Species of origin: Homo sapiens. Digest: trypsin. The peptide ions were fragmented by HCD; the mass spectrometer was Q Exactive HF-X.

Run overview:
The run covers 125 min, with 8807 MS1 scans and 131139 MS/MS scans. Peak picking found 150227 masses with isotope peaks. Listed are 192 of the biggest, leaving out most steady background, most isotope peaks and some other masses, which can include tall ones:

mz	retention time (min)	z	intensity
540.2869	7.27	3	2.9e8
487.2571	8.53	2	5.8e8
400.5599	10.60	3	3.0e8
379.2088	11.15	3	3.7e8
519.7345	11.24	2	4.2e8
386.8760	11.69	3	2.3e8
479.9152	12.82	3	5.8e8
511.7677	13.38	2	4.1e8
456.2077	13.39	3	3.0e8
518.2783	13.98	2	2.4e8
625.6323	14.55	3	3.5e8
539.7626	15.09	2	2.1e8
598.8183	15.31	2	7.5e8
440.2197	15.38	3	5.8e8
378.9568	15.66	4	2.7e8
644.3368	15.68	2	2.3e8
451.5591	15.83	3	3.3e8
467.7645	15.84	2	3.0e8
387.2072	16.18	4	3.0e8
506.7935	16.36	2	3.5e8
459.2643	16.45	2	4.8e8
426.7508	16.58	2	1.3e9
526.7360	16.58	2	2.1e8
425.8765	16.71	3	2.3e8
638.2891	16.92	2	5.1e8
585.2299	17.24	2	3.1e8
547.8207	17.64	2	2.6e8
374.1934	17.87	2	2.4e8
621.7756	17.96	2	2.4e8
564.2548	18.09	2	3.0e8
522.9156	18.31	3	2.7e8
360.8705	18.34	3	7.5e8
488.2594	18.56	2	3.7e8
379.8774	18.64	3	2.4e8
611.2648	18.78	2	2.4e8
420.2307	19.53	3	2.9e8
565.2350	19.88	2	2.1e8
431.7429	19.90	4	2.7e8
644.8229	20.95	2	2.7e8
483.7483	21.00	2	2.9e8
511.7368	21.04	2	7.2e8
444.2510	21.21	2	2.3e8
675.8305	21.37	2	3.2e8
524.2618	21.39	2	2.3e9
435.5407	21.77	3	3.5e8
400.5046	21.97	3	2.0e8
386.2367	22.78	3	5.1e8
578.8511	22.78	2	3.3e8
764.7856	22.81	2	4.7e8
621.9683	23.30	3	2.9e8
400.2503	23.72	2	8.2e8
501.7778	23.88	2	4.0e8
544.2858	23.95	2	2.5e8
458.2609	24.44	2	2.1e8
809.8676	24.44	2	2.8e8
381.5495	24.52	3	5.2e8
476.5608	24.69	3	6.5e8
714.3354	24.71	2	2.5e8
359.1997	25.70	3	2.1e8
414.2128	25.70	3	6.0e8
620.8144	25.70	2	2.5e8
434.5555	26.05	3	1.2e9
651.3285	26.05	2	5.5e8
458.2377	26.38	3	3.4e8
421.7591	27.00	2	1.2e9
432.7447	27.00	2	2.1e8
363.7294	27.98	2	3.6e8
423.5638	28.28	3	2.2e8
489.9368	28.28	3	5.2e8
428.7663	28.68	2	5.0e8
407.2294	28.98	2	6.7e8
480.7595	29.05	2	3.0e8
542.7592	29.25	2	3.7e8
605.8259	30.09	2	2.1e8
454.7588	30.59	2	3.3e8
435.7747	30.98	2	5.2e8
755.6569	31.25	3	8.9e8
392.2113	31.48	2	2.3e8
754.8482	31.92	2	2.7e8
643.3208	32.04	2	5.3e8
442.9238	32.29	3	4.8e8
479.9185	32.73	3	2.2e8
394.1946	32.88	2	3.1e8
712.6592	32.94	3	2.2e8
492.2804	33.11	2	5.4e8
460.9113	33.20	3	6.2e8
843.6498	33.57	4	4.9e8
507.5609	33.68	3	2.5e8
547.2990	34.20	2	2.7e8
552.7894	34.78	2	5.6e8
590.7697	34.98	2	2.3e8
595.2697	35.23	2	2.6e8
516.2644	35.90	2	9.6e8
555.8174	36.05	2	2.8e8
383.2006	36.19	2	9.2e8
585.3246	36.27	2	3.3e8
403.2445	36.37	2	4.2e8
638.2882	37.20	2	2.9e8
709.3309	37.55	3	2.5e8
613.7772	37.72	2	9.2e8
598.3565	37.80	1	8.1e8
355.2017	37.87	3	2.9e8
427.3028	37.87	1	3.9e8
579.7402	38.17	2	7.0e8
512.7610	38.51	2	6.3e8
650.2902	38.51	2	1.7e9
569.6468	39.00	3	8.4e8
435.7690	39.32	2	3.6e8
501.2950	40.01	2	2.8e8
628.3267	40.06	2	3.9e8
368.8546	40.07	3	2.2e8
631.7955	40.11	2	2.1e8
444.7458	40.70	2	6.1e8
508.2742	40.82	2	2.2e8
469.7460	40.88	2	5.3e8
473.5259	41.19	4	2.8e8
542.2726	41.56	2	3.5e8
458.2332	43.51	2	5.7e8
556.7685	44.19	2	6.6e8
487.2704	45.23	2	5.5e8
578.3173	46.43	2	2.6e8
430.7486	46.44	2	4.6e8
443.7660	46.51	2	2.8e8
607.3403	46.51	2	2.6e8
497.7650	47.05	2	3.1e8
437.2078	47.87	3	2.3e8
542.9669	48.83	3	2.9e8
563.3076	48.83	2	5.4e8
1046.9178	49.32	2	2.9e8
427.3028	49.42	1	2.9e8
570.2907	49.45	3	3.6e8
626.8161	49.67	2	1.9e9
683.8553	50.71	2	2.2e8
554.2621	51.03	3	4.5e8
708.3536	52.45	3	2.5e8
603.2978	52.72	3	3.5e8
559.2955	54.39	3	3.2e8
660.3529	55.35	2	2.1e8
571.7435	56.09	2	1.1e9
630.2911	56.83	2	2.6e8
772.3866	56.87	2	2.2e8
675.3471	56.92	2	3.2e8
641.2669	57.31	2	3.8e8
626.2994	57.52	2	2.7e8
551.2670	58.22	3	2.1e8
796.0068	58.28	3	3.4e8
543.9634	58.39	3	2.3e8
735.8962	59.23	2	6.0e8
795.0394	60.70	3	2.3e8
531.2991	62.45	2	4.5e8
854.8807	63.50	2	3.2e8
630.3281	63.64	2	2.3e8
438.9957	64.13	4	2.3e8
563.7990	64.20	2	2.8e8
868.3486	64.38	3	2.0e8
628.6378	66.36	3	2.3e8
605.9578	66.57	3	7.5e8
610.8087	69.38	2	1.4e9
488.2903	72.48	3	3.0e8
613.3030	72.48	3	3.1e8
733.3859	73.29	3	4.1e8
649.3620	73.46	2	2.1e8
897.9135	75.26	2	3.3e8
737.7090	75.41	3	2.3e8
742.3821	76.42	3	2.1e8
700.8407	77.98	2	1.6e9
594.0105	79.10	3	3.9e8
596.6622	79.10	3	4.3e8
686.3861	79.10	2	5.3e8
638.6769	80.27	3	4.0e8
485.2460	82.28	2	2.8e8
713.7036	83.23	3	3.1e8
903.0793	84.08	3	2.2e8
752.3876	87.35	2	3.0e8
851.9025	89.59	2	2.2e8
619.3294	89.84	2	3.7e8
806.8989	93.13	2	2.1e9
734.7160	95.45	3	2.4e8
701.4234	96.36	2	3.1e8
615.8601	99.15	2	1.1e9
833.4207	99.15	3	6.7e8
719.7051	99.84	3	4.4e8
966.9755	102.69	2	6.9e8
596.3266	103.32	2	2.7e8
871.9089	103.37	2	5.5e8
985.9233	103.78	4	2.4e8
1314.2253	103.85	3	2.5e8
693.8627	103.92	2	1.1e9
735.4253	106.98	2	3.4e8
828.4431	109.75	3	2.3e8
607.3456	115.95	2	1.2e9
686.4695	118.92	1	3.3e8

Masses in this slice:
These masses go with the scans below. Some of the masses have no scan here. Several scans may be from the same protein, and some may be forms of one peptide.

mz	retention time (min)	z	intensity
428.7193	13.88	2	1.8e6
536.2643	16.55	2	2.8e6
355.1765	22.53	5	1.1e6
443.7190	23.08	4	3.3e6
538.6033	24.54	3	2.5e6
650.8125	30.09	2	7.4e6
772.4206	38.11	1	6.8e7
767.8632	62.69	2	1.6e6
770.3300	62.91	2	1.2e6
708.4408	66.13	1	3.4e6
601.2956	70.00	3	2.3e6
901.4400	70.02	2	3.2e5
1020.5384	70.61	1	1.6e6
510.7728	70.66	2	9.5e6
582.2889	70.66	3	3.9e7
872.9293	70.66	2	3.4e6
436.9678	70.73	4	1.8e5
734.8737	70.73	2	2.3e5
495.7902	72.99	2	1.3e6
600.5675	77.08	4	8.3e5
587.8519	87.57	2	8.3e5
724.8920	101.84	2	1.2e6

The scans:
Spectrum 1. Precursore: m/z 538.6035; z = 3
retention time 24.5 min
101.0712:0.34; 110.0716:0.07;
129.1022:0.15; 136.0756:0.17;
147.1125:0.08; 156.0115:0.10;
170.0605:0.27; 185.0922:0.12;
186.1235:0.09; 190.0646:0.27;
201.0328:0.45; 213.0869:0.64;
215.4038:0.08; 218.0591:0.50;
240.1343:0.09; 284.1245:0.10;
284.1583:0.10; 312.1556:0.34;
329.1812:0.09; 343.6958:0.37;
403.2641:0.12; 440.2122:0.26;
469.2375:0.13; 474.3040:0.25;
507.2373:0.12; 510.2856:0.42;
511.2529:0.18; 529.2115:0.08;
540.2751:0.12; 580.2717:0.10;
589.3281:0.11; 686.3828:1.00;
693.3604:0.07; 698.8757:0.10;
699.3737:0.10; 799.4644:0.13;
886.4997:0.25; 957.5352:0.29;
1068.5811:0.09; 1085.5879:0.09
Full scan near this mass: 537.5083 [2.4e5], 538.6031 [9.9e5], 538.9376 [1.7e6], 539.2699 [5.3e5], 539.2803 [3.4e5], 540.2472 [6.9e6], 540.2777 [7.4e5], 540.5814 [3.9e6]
Assignments: immonium Q (101.0712), y1-H2O (129.1022), y1 (147.1125), int PD-CO (185.0922), a2 (190.0646), int PD (213.0869), b2 (218.0591), int PDA (284.1245), int PDV (312.1556), y6(2+) (343.6958), y3 (403.2641), int PDVQ (440.2122), int PDAK[Carbamidomethyl] (469.2375), y4 (474.3040), int PDVQA (511.2529), b5 (529.2115), int PDAK[Carbamidomethyl]A (540.2751), y5 (589.3281), y6 (686.3828), y13(2+) (698.8757), y13(2+) M+1 (699.3737), y7 (799.4644), y8 (886.4997), y9 (957.5352), y10-NH3 (1068.5811), y10 (1085.5879)
Possible identities:
- GC[Carbamidomethyl]PDVQASLPDAK[Carbamidomethyl]AK	75%
Protein: N-acetylmuramoyl-L-alanine amidase (PGLYRP2, Q96PD5), if the peptide is right

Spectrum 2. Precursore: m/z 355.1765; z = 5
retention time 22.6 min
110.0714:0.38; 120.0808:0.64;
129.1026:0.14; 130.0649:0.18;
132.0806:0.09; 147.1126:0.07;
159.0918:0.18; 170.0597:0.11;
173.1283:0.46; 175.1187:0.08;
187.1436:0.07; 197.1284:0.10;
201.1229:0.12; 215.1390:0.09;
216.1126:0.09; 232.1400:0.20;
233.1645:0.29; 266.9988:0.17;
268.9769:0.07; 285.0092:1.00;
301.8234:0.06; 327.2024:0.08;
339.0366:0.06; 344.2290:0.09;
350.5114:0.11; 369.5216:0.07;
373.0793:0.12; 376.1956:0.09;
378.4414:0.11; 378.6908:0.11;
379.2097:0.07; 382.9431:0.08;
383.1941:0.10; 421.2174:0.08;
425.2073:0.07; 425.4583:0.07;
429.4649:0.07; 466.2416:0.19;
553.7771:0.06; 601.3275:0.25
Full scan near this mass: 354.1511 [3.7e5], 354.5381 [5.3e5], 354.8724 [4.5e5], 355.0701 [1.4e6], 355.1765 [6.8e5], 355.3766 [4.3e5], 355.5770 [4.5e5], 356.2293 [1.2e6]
Assignments: immonium H (110.0714), immonium W (159.0918), y1 (175.1187), a2 (216.1126), y9(3+) (350.5114), y10(3+) (369.5216), y3 (376.1956), y7(2+) (421.2174), y10(2+) (553.7771)
Possible identities:
- GWHWVGAHTLGH[Carbamidomethyl]NSR	35%
Protein: N-acetylmuramoyl-L-alanine amidase (PGLYRP2, Q96PD5), if the peptide is right

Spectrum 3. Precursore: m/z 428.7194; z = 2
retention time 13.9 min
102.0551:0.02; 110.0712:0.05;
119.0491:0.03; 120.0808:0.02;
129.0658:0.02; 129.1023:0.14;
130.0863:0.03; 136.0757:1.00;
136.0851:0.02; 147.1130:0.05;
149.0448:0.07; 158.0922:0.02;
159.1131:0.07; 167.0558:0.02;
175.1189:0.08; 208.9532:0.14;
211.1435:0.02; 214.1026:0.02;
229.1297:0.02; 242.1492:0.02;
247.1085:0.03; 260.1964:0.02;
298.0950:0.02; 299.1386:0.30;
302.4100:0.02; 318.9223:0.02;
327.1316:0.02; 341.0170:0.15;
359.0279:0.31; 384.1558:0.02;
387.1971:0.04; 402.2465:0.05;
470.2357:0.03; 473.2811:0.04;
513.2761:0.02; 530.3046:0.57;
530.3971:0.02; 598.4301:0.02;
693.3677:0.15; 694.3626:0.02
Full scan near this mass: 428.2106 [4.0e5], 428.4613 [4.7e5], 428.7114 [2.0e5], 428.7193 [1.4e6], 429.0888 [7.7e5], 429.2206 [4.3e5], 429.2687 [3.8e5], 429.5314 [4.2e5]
Assignments: int GA (129.0658), immonium Y (136.0757), y1-NH3 (158.0922), y1 (175.1189), y2-NH3 (229.1297), a2 (299.1386), b2 (327.1316), b3 (384.1558), y4 (402.2465), y5 (473.2811), y6-NH3 (513.2761), y6 (530.3046), y7 (693.3677)
Possible identities:
- YYGAGVAR	99%
Protein: N-acetylmuramoyl-L-alanine amidase (PGLYRP2, Q96PD5)

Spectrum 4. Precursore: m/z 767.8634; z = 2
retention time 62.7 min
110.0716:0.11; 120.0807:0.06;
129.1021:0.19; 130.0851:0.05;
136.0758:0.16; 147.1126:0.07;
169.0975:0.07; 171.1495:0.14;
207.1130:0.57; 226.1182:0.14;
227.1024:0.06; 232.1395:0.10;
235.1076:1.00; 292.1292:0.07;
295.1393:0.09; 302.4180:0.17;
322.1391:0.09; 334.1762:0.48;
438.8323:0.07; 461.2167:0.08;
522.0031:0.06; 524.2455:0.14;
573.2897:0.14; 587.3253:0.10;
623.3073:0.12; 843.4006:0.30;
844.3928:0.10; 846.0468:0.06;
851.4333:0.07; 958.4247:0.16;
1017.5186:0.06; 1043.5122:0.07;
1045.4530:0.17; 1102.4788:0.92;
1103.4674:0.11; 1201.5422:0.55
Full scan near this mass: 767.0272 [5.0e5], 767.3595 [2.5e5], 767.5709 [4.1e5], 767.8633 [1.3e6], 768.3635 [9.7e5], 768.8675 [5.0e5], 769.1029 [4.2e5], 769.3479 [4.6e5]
Assignments: immonium F (120.0807), immonium Y (136.0758), a2 (207.1130), y2 (232.1395), b2 (235.1076), b3 (334.1762), y4 (524.2455), y5 (623.3073), y7 (843.4006), y8 (958.4247), y9 (1045.4530), y10 (1102.4788), y11 (1201.5422)
Possible identities:
- SFVVGSDGYVYEGR	99%
Protein: N-acetylmuramoyl-L-alanine amidase (PGLYRP2, Q96PD5)

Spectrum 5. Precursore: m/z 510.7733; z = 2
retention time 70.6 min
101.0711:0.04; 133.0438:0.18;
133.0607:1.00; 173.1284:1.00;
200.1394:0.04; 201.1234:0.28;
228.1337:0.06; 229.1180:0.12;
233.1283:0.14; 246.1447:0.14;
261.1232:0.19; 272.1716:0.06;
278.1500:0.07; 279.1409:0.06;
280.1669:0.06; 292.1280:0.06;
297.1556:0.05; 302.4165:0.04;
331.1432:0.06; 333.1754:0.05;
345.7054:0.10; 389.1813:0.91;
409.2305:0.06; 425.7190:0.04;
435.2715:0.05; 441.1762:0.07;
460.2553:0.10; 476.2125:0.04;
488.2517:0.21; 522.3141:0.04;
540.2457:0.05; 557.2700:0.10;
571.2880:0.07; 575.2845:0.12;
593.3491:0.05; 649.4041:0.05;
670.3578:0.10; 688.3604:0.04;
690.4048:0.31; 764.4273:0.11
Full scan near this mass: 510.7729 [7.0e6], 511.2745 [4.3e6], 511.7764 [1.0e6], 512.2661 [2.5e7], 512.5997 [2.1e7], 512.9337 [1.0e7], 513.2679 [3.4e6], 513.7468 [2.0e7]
Assignments: immonium C(cam) (133.0438), y2 (272.1716), b3 (331.1432), y6(2+) (345.7054), y3 (409.2305), y7(2+) (425.7190), y4 (522.3141), y5 (593.3491), y6 (690.4048)
Possible identities:
- LGC[Carbamidomethyl]PAIHPR	90%
Protein: N-acetylmuramoyl-L-alanine amidase (PGLYRP2, Q96PD5)

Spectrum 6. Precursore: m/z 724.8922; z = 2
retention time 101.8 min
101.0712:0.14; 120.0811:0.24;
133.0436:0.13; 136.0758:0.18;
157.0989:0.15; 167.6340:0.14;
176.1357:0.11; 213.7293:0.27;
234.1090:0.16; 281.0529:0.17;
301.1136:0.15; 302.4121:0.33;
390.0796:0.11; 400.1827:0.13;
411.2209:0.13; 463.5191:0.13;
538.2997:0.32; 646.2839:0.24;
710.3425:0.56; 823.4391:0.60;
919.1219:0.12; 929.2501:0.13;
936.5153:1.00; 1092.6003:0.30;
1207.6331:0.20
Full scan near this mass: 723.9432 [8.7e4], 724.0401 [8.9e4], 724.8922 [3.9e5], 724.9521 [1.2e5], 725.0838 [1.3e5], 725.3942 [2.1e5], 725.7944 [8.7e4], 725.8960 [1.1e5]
Assignments: a2 (101.0712), immonium Y (136.0758), int GV (157.0989), y4 (538.2997), y6 (710.3425), y7 (823.4391), y8 (936.5153), y10 (1092.6003), y11 (1207.6331)
Possible identities:
- GALDGVILGDYLSR	90%
Protein: N-acetylmuramoyl-L-alanine amidase (PGLYRP2, Q96PD5)

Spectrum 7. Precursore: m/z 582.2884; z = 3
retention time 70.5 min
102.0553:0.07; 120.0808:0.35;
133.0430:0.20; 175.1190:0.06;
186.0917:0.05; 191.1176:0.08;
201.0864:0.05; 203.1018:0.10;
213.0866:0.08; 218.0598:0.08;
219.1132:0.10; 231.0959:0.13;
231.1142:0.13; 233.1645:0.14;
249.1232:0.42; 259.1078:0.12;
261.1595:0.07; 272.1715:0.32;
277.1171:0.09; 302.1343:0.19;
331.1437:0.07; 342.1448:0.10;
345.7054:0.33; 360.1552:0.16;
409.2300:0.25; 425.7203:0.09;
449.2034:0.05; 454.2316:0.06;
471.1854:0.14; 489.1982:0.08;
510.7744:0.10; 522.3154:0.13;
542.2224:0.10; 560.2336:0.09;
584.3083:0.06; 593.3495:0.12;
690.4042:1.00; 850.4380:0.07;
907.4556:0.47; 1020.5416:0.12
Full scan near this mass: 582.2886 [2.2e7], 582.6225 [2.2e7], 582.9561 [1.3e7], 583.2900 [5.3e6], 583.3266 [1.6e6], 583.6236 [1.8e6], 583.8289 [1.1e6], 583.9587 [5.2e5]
Compared with scan 5, the neutral mass is about 724.31 Da heavier. The two peak together, so the shorter may have broken off the longer in the ion source. The peaks in common include that scan's y2, y3, y4, y5, y6, y6(2+) and y7(2+).
Assignments: a1 (102.0553), immonium F (120.0808), immonium C(cam) (133.0430), y1 (175.1190), int AF-CO (191.1176), int EA (201.0864), int TE-CO (203.1018), int TE-H2O (213.0866), int GC[Carbamidomethyl] (218.0598), int AF (219.1132), int TE (231.0959), int FL-CO (233.1645), a2 (249.1232), b2-H2O (259.1078), int FL (261.1595), y2 (272.1715), b2 (277.1171), int TEA (302.1343), int LGC[Carbamidomethyl] (331.1437), y6(2+) (345.7054), b3-H2O (360.1552), y3 (409.2300), y7(2+) (425.7203), int FTEA (449.2034), y8(2+) (454.2316), b4-H2O (489.1982), y9(2+) (510.7744), y4 (522.3154), b5-H2O (560.2336), y10(2+) (584.3083), y5 (593.3495), y6 (690.4042), y7 (850.4380), y8 (907.4556), y9 (1020.5416)
Possible identities:
- EFTEAFLGC[Carbamidomethyl]PAIHPR	99%
Protein: N-acetylmuramoyl-L-alanine amidase (PGLYRP2, Q96PD5)

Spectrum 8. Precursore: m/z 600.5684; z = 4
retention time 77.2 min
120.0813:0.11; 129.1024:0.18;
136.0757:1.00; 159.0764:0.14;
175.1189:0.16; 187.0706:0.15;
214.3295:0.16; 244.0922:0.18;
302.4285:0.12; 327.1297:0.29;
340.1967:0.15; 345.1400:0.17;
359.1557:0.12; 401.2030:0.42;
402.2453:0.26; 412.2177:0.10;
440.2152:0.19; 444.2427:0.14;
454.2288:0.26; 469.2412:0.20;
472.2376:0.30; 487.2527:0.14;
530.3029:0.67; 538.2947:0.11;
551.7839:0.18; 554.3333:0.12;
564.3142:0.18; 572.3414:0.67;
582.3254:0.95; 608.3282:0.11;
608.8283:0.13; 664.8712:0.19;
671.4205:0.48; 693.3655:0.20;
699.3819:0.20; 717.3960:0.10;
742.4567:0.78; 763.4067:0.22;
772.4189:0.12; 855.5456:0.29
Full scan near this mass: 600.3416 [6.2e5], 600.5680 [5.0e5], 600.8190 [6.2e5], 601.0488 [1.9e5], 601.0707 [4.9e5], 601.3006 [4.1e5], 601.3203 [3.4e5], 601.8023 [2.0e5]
Against scan 3, this peptide measures about 1542.82 Da heavier. The peaks in common include scan 3's y1, y4, y6 and y7.
Assignments: immonium Y (136.0757), y1 (175.1189), y4 (402.2453), y6 (530.3029), b10(2+) (551.7839), b11(2+) (608.3282), b11(2+) M+1 (608.8283), b12(2+) (664.8712), y7 (693.3655), b13-H2O(2+) (699.3819), b14-H2O(2+) (763.4067), b14(2+) (772.4189)
Possible identities:
- TPEPRPSLSHLLSQYYGAGVAR	90%
Protein: N-acetylmuramoyl-L-alanine amidase (PGLYRP2, Q96PD5)

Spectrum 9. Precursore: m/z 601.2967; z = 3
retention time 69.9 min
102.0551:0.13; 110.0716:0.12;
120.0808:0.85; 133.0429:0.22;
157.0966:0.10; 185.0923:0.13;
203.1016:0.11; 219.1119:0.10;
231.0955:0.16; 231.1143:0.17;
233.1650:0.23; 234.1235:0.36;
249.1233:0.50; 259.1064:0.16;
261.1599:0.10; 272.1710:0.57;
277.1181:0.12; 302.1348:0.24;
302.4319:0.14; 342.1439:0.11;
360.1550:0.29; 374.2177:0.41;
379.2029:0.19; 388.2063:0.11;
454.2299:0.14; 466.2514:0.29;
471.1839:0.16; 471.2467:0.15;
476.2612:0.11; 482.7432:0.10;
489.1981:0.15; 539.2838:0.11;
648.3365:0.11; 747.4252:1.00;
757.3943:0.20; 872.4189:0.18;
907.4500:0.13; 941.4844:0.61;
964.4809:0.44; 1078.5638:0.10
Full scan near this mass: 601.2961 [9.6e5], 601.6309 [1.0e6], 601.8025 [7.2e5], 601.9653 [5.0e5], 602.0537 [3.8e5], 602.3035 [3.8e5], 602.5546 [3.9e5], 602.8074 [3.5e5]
Relative to scan 7, this peptide measures about 57.02 Da heavier. The peaks in common include that scan's b2 and y2. Shifted by that mass, divided by the ion's charge: scan 7's y3 to 466.2514, y6 to 747.4252, y6(2+) to 374.2177, y7 to 907.4500, y7(2+) to 454.2299.
Assignments: a1 (102.0551), immonium H (110.0716), immonium F (120.0808), immonium C(cam) (133.0429), int TE-CO (203.1016), int AF (219.1119), int TE (231.0955), int FL-CO (233.1650), a2 (249.1233), b2-H2O (259.1064), int FL (261.1599), y2 (272.1710), b2 (277.1181), int TEA (302.1348), b3-H2O (360.1550), y6(2+) (374.2177), y7(2+) (454.2299), y3 (466.2514), int PAIH[Carbamidomethyl] (476.2612), y8(2+) (482.7432), b4-H2O (489.1981), y9(2+) (539.2838), y11(2+) (648.3365), y6 (747.4252), y7 (907.4500), y8 (964.4809)
Possible identities:
- EFTEAFLGC[Carbamidomethyl]PAIH[Carbamidomethyl]PR	90%
Protein: N-acetylmuramoyl-L-alanine amidase (PGLYRP2, Q96PD5)

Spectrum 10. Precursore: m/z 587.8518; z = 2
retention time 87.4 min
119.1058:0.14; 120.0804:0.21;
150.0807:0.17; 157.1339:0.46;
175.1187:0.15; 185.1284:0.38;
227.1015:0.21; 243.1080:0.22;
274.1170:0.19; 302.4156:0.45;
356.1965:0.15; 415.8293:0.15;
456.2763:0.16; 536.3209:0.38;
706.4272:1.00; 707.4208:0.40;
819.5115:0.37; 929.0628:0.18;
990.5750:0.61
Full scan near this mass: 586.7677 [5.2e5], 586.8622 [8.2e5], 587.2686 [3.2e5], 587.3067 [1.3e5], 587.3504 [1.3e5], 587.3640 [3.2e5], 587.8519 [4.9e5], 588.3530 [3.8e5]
Assignments: immonium F (120.0804), a2 (157.1339), y1 (175.1187), b2 (185.1284), int AGN (243.1080), b4 (356.1965), y4 (536.3209), y6 (706.4272), y7 (819.5115), y9 (990.5750)
Possible identities:
- LAGNLGLTFLR	99%
Protein: N-acetylmuramoyl-L-alanine amidase (PGLYRP2, Q96PD5)

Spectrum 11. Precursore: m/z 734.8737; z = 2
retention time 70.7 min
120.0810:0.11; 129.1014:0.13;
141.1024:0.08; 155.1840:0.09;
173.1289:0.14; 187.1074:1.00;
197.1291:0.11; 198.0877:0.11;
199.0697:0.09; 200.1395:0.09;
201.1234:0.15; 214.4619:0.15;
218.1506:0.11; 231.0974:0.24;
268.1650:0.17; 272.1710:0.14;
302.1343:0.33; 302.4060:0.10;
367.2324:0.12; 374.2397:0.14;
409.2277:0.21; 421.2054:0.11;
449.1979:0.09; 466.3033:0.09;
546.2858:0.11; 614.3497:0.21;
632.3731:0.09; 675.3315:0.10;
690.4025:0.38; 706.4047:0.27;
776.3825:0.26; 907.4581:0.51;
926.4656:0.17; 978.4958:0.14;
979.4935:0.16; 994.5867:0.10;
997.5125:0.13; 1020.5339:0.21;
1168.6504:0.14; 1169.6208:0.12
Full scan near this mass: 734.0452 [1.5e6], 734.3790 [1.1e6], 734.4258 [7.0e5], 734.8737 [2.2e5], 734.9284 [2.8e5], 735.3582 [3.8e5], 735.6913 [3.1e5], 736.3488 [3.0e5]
Compared with scan 7, this peptide measures about 276.11 Da lighter. Recurring here: that scan's y2, y3, y6, y8 and y9.
Assignments: immonium F (120.0810), b2 (231.0974), y2 (272.1710), b3 (302.1343), y3 (409.2277), a4 (421.2054), b4 (449.1979), y12-H2O(2+) (675.3315), y6 (690.4025), y8 (907.4581), y9 (1020.5339)
Possible identities:
- TEAFLGC[Carbamidomethyl]PAIHPR	99%
Protein: N-acetylmuramoyl-L-alanine amidase (PGLYRP2, Q96PD5)

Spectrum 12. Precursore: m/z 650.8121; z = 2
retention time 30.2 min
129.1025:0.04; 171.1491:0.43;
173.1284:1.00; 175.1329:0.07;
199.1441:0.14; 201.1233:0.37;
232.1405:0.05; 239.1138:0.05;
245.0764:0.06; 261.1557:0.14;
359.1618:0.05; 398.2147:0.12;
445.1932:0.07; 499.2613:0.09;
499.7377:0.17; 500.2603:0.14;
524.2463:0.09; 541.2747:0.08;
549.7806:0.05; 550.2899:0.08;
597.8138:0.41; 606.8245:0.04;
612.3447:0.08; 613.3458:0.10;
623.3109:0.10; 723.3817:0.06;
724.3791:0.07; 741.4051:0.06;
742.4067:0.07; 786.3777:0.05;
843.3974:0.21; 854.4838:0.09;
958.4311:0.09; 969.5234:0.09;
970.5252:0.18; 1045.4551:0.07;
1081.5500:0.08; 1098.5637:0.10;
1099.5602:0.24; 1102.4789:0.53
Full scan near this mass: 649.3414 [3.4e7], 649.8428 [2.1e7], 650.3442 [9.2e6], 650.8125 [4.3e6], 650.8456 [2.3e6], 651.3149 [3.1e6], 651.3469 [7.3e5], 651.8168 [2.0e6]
Relative to scan 4, the neutral mass is about 234.10 Da lighter. Recurring here: that scan's y2, y4, y5, y7, y8, y9 and y10.
Assignments: a2 (171.1491), b2 (199.1441), y2 (232.1405), y4 (524.2463), y5 (623.3109), y6 (786.3777), y7 (843.3974), y8 (958.4311), y9 (1045.4551), y10 (1102.4789)
Possible identities:
- VVGSDGYVYEGR	99%
Protein: N-acetylmuramoyl-L-alanine amidase (PGLYRP2, Q96PD5)

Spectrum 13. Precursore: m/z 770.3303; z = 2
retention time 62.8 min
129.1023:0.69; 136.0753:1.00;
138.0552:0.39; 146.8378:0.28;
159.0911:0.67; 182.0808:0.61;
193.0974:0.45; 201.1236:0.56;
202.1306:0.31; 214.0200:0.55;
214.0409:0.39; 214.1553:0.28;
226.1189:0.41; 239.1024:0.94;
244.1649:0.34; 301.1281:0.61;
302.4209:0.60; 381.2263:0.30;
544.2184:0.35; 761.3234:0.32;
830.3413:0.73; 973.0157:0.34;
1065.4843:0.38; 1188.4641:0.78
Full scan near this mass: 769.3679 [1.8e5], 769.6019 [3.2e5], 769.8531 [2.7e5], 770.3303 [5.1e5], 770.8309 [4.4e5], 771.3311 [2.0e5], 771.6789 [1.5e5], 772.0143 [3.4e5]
Assignments: immonium Y (136.0753), immonium W (159.0911), y1 (182.0808), y2 (239.1024), b2 (301.1281), b4 (544.2184), p-H2O(2+) (761.3234), b7 (830.3413), b10 (1188.4641)
Possible identities:
- YHQDTQGWGDIGY	99%
Protein: N-acetylmuramoyl-L-alanine amidase (PGLYRP2, Q96PD5)

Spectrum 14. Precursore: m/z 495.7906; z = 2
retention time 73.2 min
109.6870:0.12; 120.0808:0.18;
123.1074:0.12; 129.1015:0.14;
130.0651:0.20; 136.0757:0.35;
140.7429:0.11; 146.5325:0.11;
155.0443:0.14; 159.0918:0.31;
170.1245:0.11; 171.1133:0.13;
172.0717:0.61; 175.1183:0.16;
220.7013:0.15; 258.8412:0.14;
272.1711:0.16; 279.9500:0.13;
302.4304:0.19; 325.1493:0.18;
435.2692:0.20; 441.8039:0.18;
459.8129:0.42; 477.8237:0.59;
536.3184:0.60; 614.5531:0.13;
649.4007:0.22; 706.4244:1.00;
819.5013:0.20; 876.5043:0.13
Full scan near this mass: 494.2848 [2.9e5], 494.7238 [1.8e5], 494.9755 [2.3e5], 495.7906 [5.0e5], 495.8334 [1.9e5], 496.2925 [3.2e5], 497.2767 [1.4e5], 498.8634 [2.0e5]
Against scan 10, this peptide measures about 184.12 Da lighter. Shared peaks include scan 10's y1, y4, y6 and y7. Moved by the same mass: that scan's b4 to 172.0717 (b2 here).
Assignments: immonium F (120.0808), b2-NH3 (155.0443), int LG (171.1133), b2 (172.0717), y1 (175.1183), b4-NH3 (325.1493), y3 (435.2692), y4 (536.3184), y5 (649.4007), y6 (706.4244), y7 (819.5013)
Possible identities:
- GNLGLTFLR	99%
Protein: N-acetylmuramoyl-L-alanine amidase (PGLYRP2, Q96PD5)

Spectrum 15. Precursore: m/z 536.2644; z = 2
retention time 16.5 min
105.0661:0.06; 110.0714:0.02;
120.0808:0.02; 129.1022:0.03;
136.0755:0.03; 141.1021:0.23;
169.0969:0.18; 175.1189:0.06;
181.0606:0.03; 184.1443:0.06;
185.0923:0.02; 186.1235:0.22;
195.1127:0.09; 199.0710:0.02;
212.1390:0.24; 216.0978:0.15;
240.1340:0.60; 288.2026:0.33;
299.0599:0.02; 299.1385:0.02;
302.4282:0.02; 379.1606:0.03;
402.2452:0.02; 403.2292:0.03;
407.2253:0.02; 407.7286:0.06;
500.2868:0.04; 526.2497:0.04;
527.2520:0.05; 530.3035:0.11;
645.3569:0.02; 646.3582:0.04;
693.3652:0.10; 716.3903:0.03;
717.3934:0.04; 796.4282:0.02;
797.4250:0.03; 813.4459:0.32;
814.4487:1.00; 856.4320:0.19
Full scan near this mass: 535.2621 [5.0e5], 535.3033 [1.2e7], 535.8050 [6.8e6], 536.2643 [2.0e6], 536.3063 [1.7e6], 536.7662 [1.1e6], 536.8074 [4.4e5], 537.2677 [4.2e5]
Relative to scan 3, the neutral mass is about 215.09 Da heavier. The peaks in common include that scan's y1, y4, y6 and y7.
Assignments: immonium Y (136.0755), y1 (175.1189), b2-NH3 (199.0710), b2 (216.0978), b3 (379.1606), y4 (402.2452), y6 (530.3035), y7 (693.3652), y8 (856.4320)
Possible identities:
- SQYYGAGVAR	99%
Protein: N-acetylmuramoyl-L-alanine amidase (PGLYRP2, Q96PD5)

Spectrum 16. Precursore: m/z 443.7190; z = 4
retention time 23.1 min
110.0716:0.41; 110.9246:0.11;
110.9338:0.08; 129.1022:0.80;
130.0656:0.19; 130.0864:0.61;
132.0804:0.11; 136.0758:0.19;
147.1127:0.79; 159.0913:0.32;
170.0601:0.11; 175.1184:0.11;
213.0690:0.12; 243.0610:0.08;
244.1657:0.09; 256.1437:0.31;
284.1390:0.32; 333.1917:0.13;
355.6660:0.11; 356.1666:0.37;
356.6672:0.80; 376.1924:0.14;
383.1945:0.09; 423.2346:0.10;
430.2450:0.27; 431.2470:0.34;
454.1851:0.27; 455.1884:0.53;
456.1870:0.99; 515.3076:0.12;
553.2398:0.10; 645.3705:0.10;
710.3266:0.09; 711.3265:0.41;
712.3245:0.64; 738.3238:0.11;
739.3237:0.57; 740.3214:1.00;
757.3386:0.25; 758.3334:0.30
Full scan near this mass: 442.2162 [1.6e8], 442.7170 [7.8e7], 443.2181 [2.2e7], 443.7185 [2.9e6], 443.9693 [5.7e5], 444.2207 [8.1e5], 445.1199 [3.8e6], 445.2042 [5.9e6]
Assignments: no assignments
Possible identities: no confident match

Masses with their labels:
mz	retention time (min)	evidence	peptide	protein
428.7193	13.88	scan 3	YYGAGVAR	PGLYRP2
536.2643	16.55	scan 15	SQYYGAGVAR	PGLYRP2
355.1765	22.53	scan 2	GWHWVGAHTLGH[Carbamidomethyl]NSR (only a guess)	PGLYRP2, if the peptide is right
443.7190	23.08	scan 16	unknown	-
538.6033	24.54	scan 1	GC[Carbamidomethyl]PDVQASLPDAK[Carbamidomethyl]AK (uncertain)	PGLYRP2, if the peptide is right
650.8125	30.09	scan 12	VVGSDGYVYEGR	PGLYRP2
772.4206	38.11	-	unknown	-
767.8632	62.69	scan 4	SFVVGSDGYVYEGR	PGLYRP2
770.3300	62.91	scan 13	YHQDTQGWGDIGY	PGLYRP2
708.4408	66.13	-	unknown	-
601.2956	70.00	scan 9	EFTEAFLGC[Carbamidomethyl]PAIH[Carbamidomethyl]PR	PGLYRP2
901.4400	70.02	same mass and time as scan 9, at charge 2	EFTEAFLGC[Carbamidomethyl]PAIH[Carbamidomethyl]PR	PGLYRP2
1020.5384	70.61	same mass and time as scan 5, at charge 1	LGC[Carbamidomethyl]PAIHPR	PGLYRP2
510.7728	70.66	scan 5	LGC[Carbamidomethyl]PAIHPR	PGLYRP2
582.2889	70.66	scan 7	EFTEAFLGC[Carbamidomethyl]PAIHPR	PGLYRP2
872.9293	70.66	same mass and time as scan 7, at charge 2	EFTEAFLGC[Carbamidomethyl]PAIHPR	PGLYRP2
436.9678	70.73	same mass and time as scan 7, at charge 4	EFTEAFLGC[Carbamidomethyl]PAIHPR	PGLYRP2
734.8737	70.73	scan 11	TEAFLGC[Carbamidomethyl]PAIHPR	PGLYRP2
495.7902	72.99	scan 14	GNLGLTFLR	PGLYRP2
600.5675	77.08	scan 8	TPEPRPSLSHLLSQYYGAGVAR	PGLYRP2
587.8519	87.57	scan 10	LAGNLGLTFLR	PGLYRP2
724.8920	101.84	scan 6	GALDGVILGDYLSR	PGLYRP2

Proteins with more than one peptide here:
- Scans 3, 4, 5, 6, 7, 8, 9, 10, 11, 12, 13, 14 and 15: 12 peptides of N-acetylmuramoyl-L-alanine amidase (PGLYRP2, Q96PD5). These scans cover residues 223-233, 275-310, 371-385 and 435-461 of its 576 residues. Scans 1 and 2 may belong here too.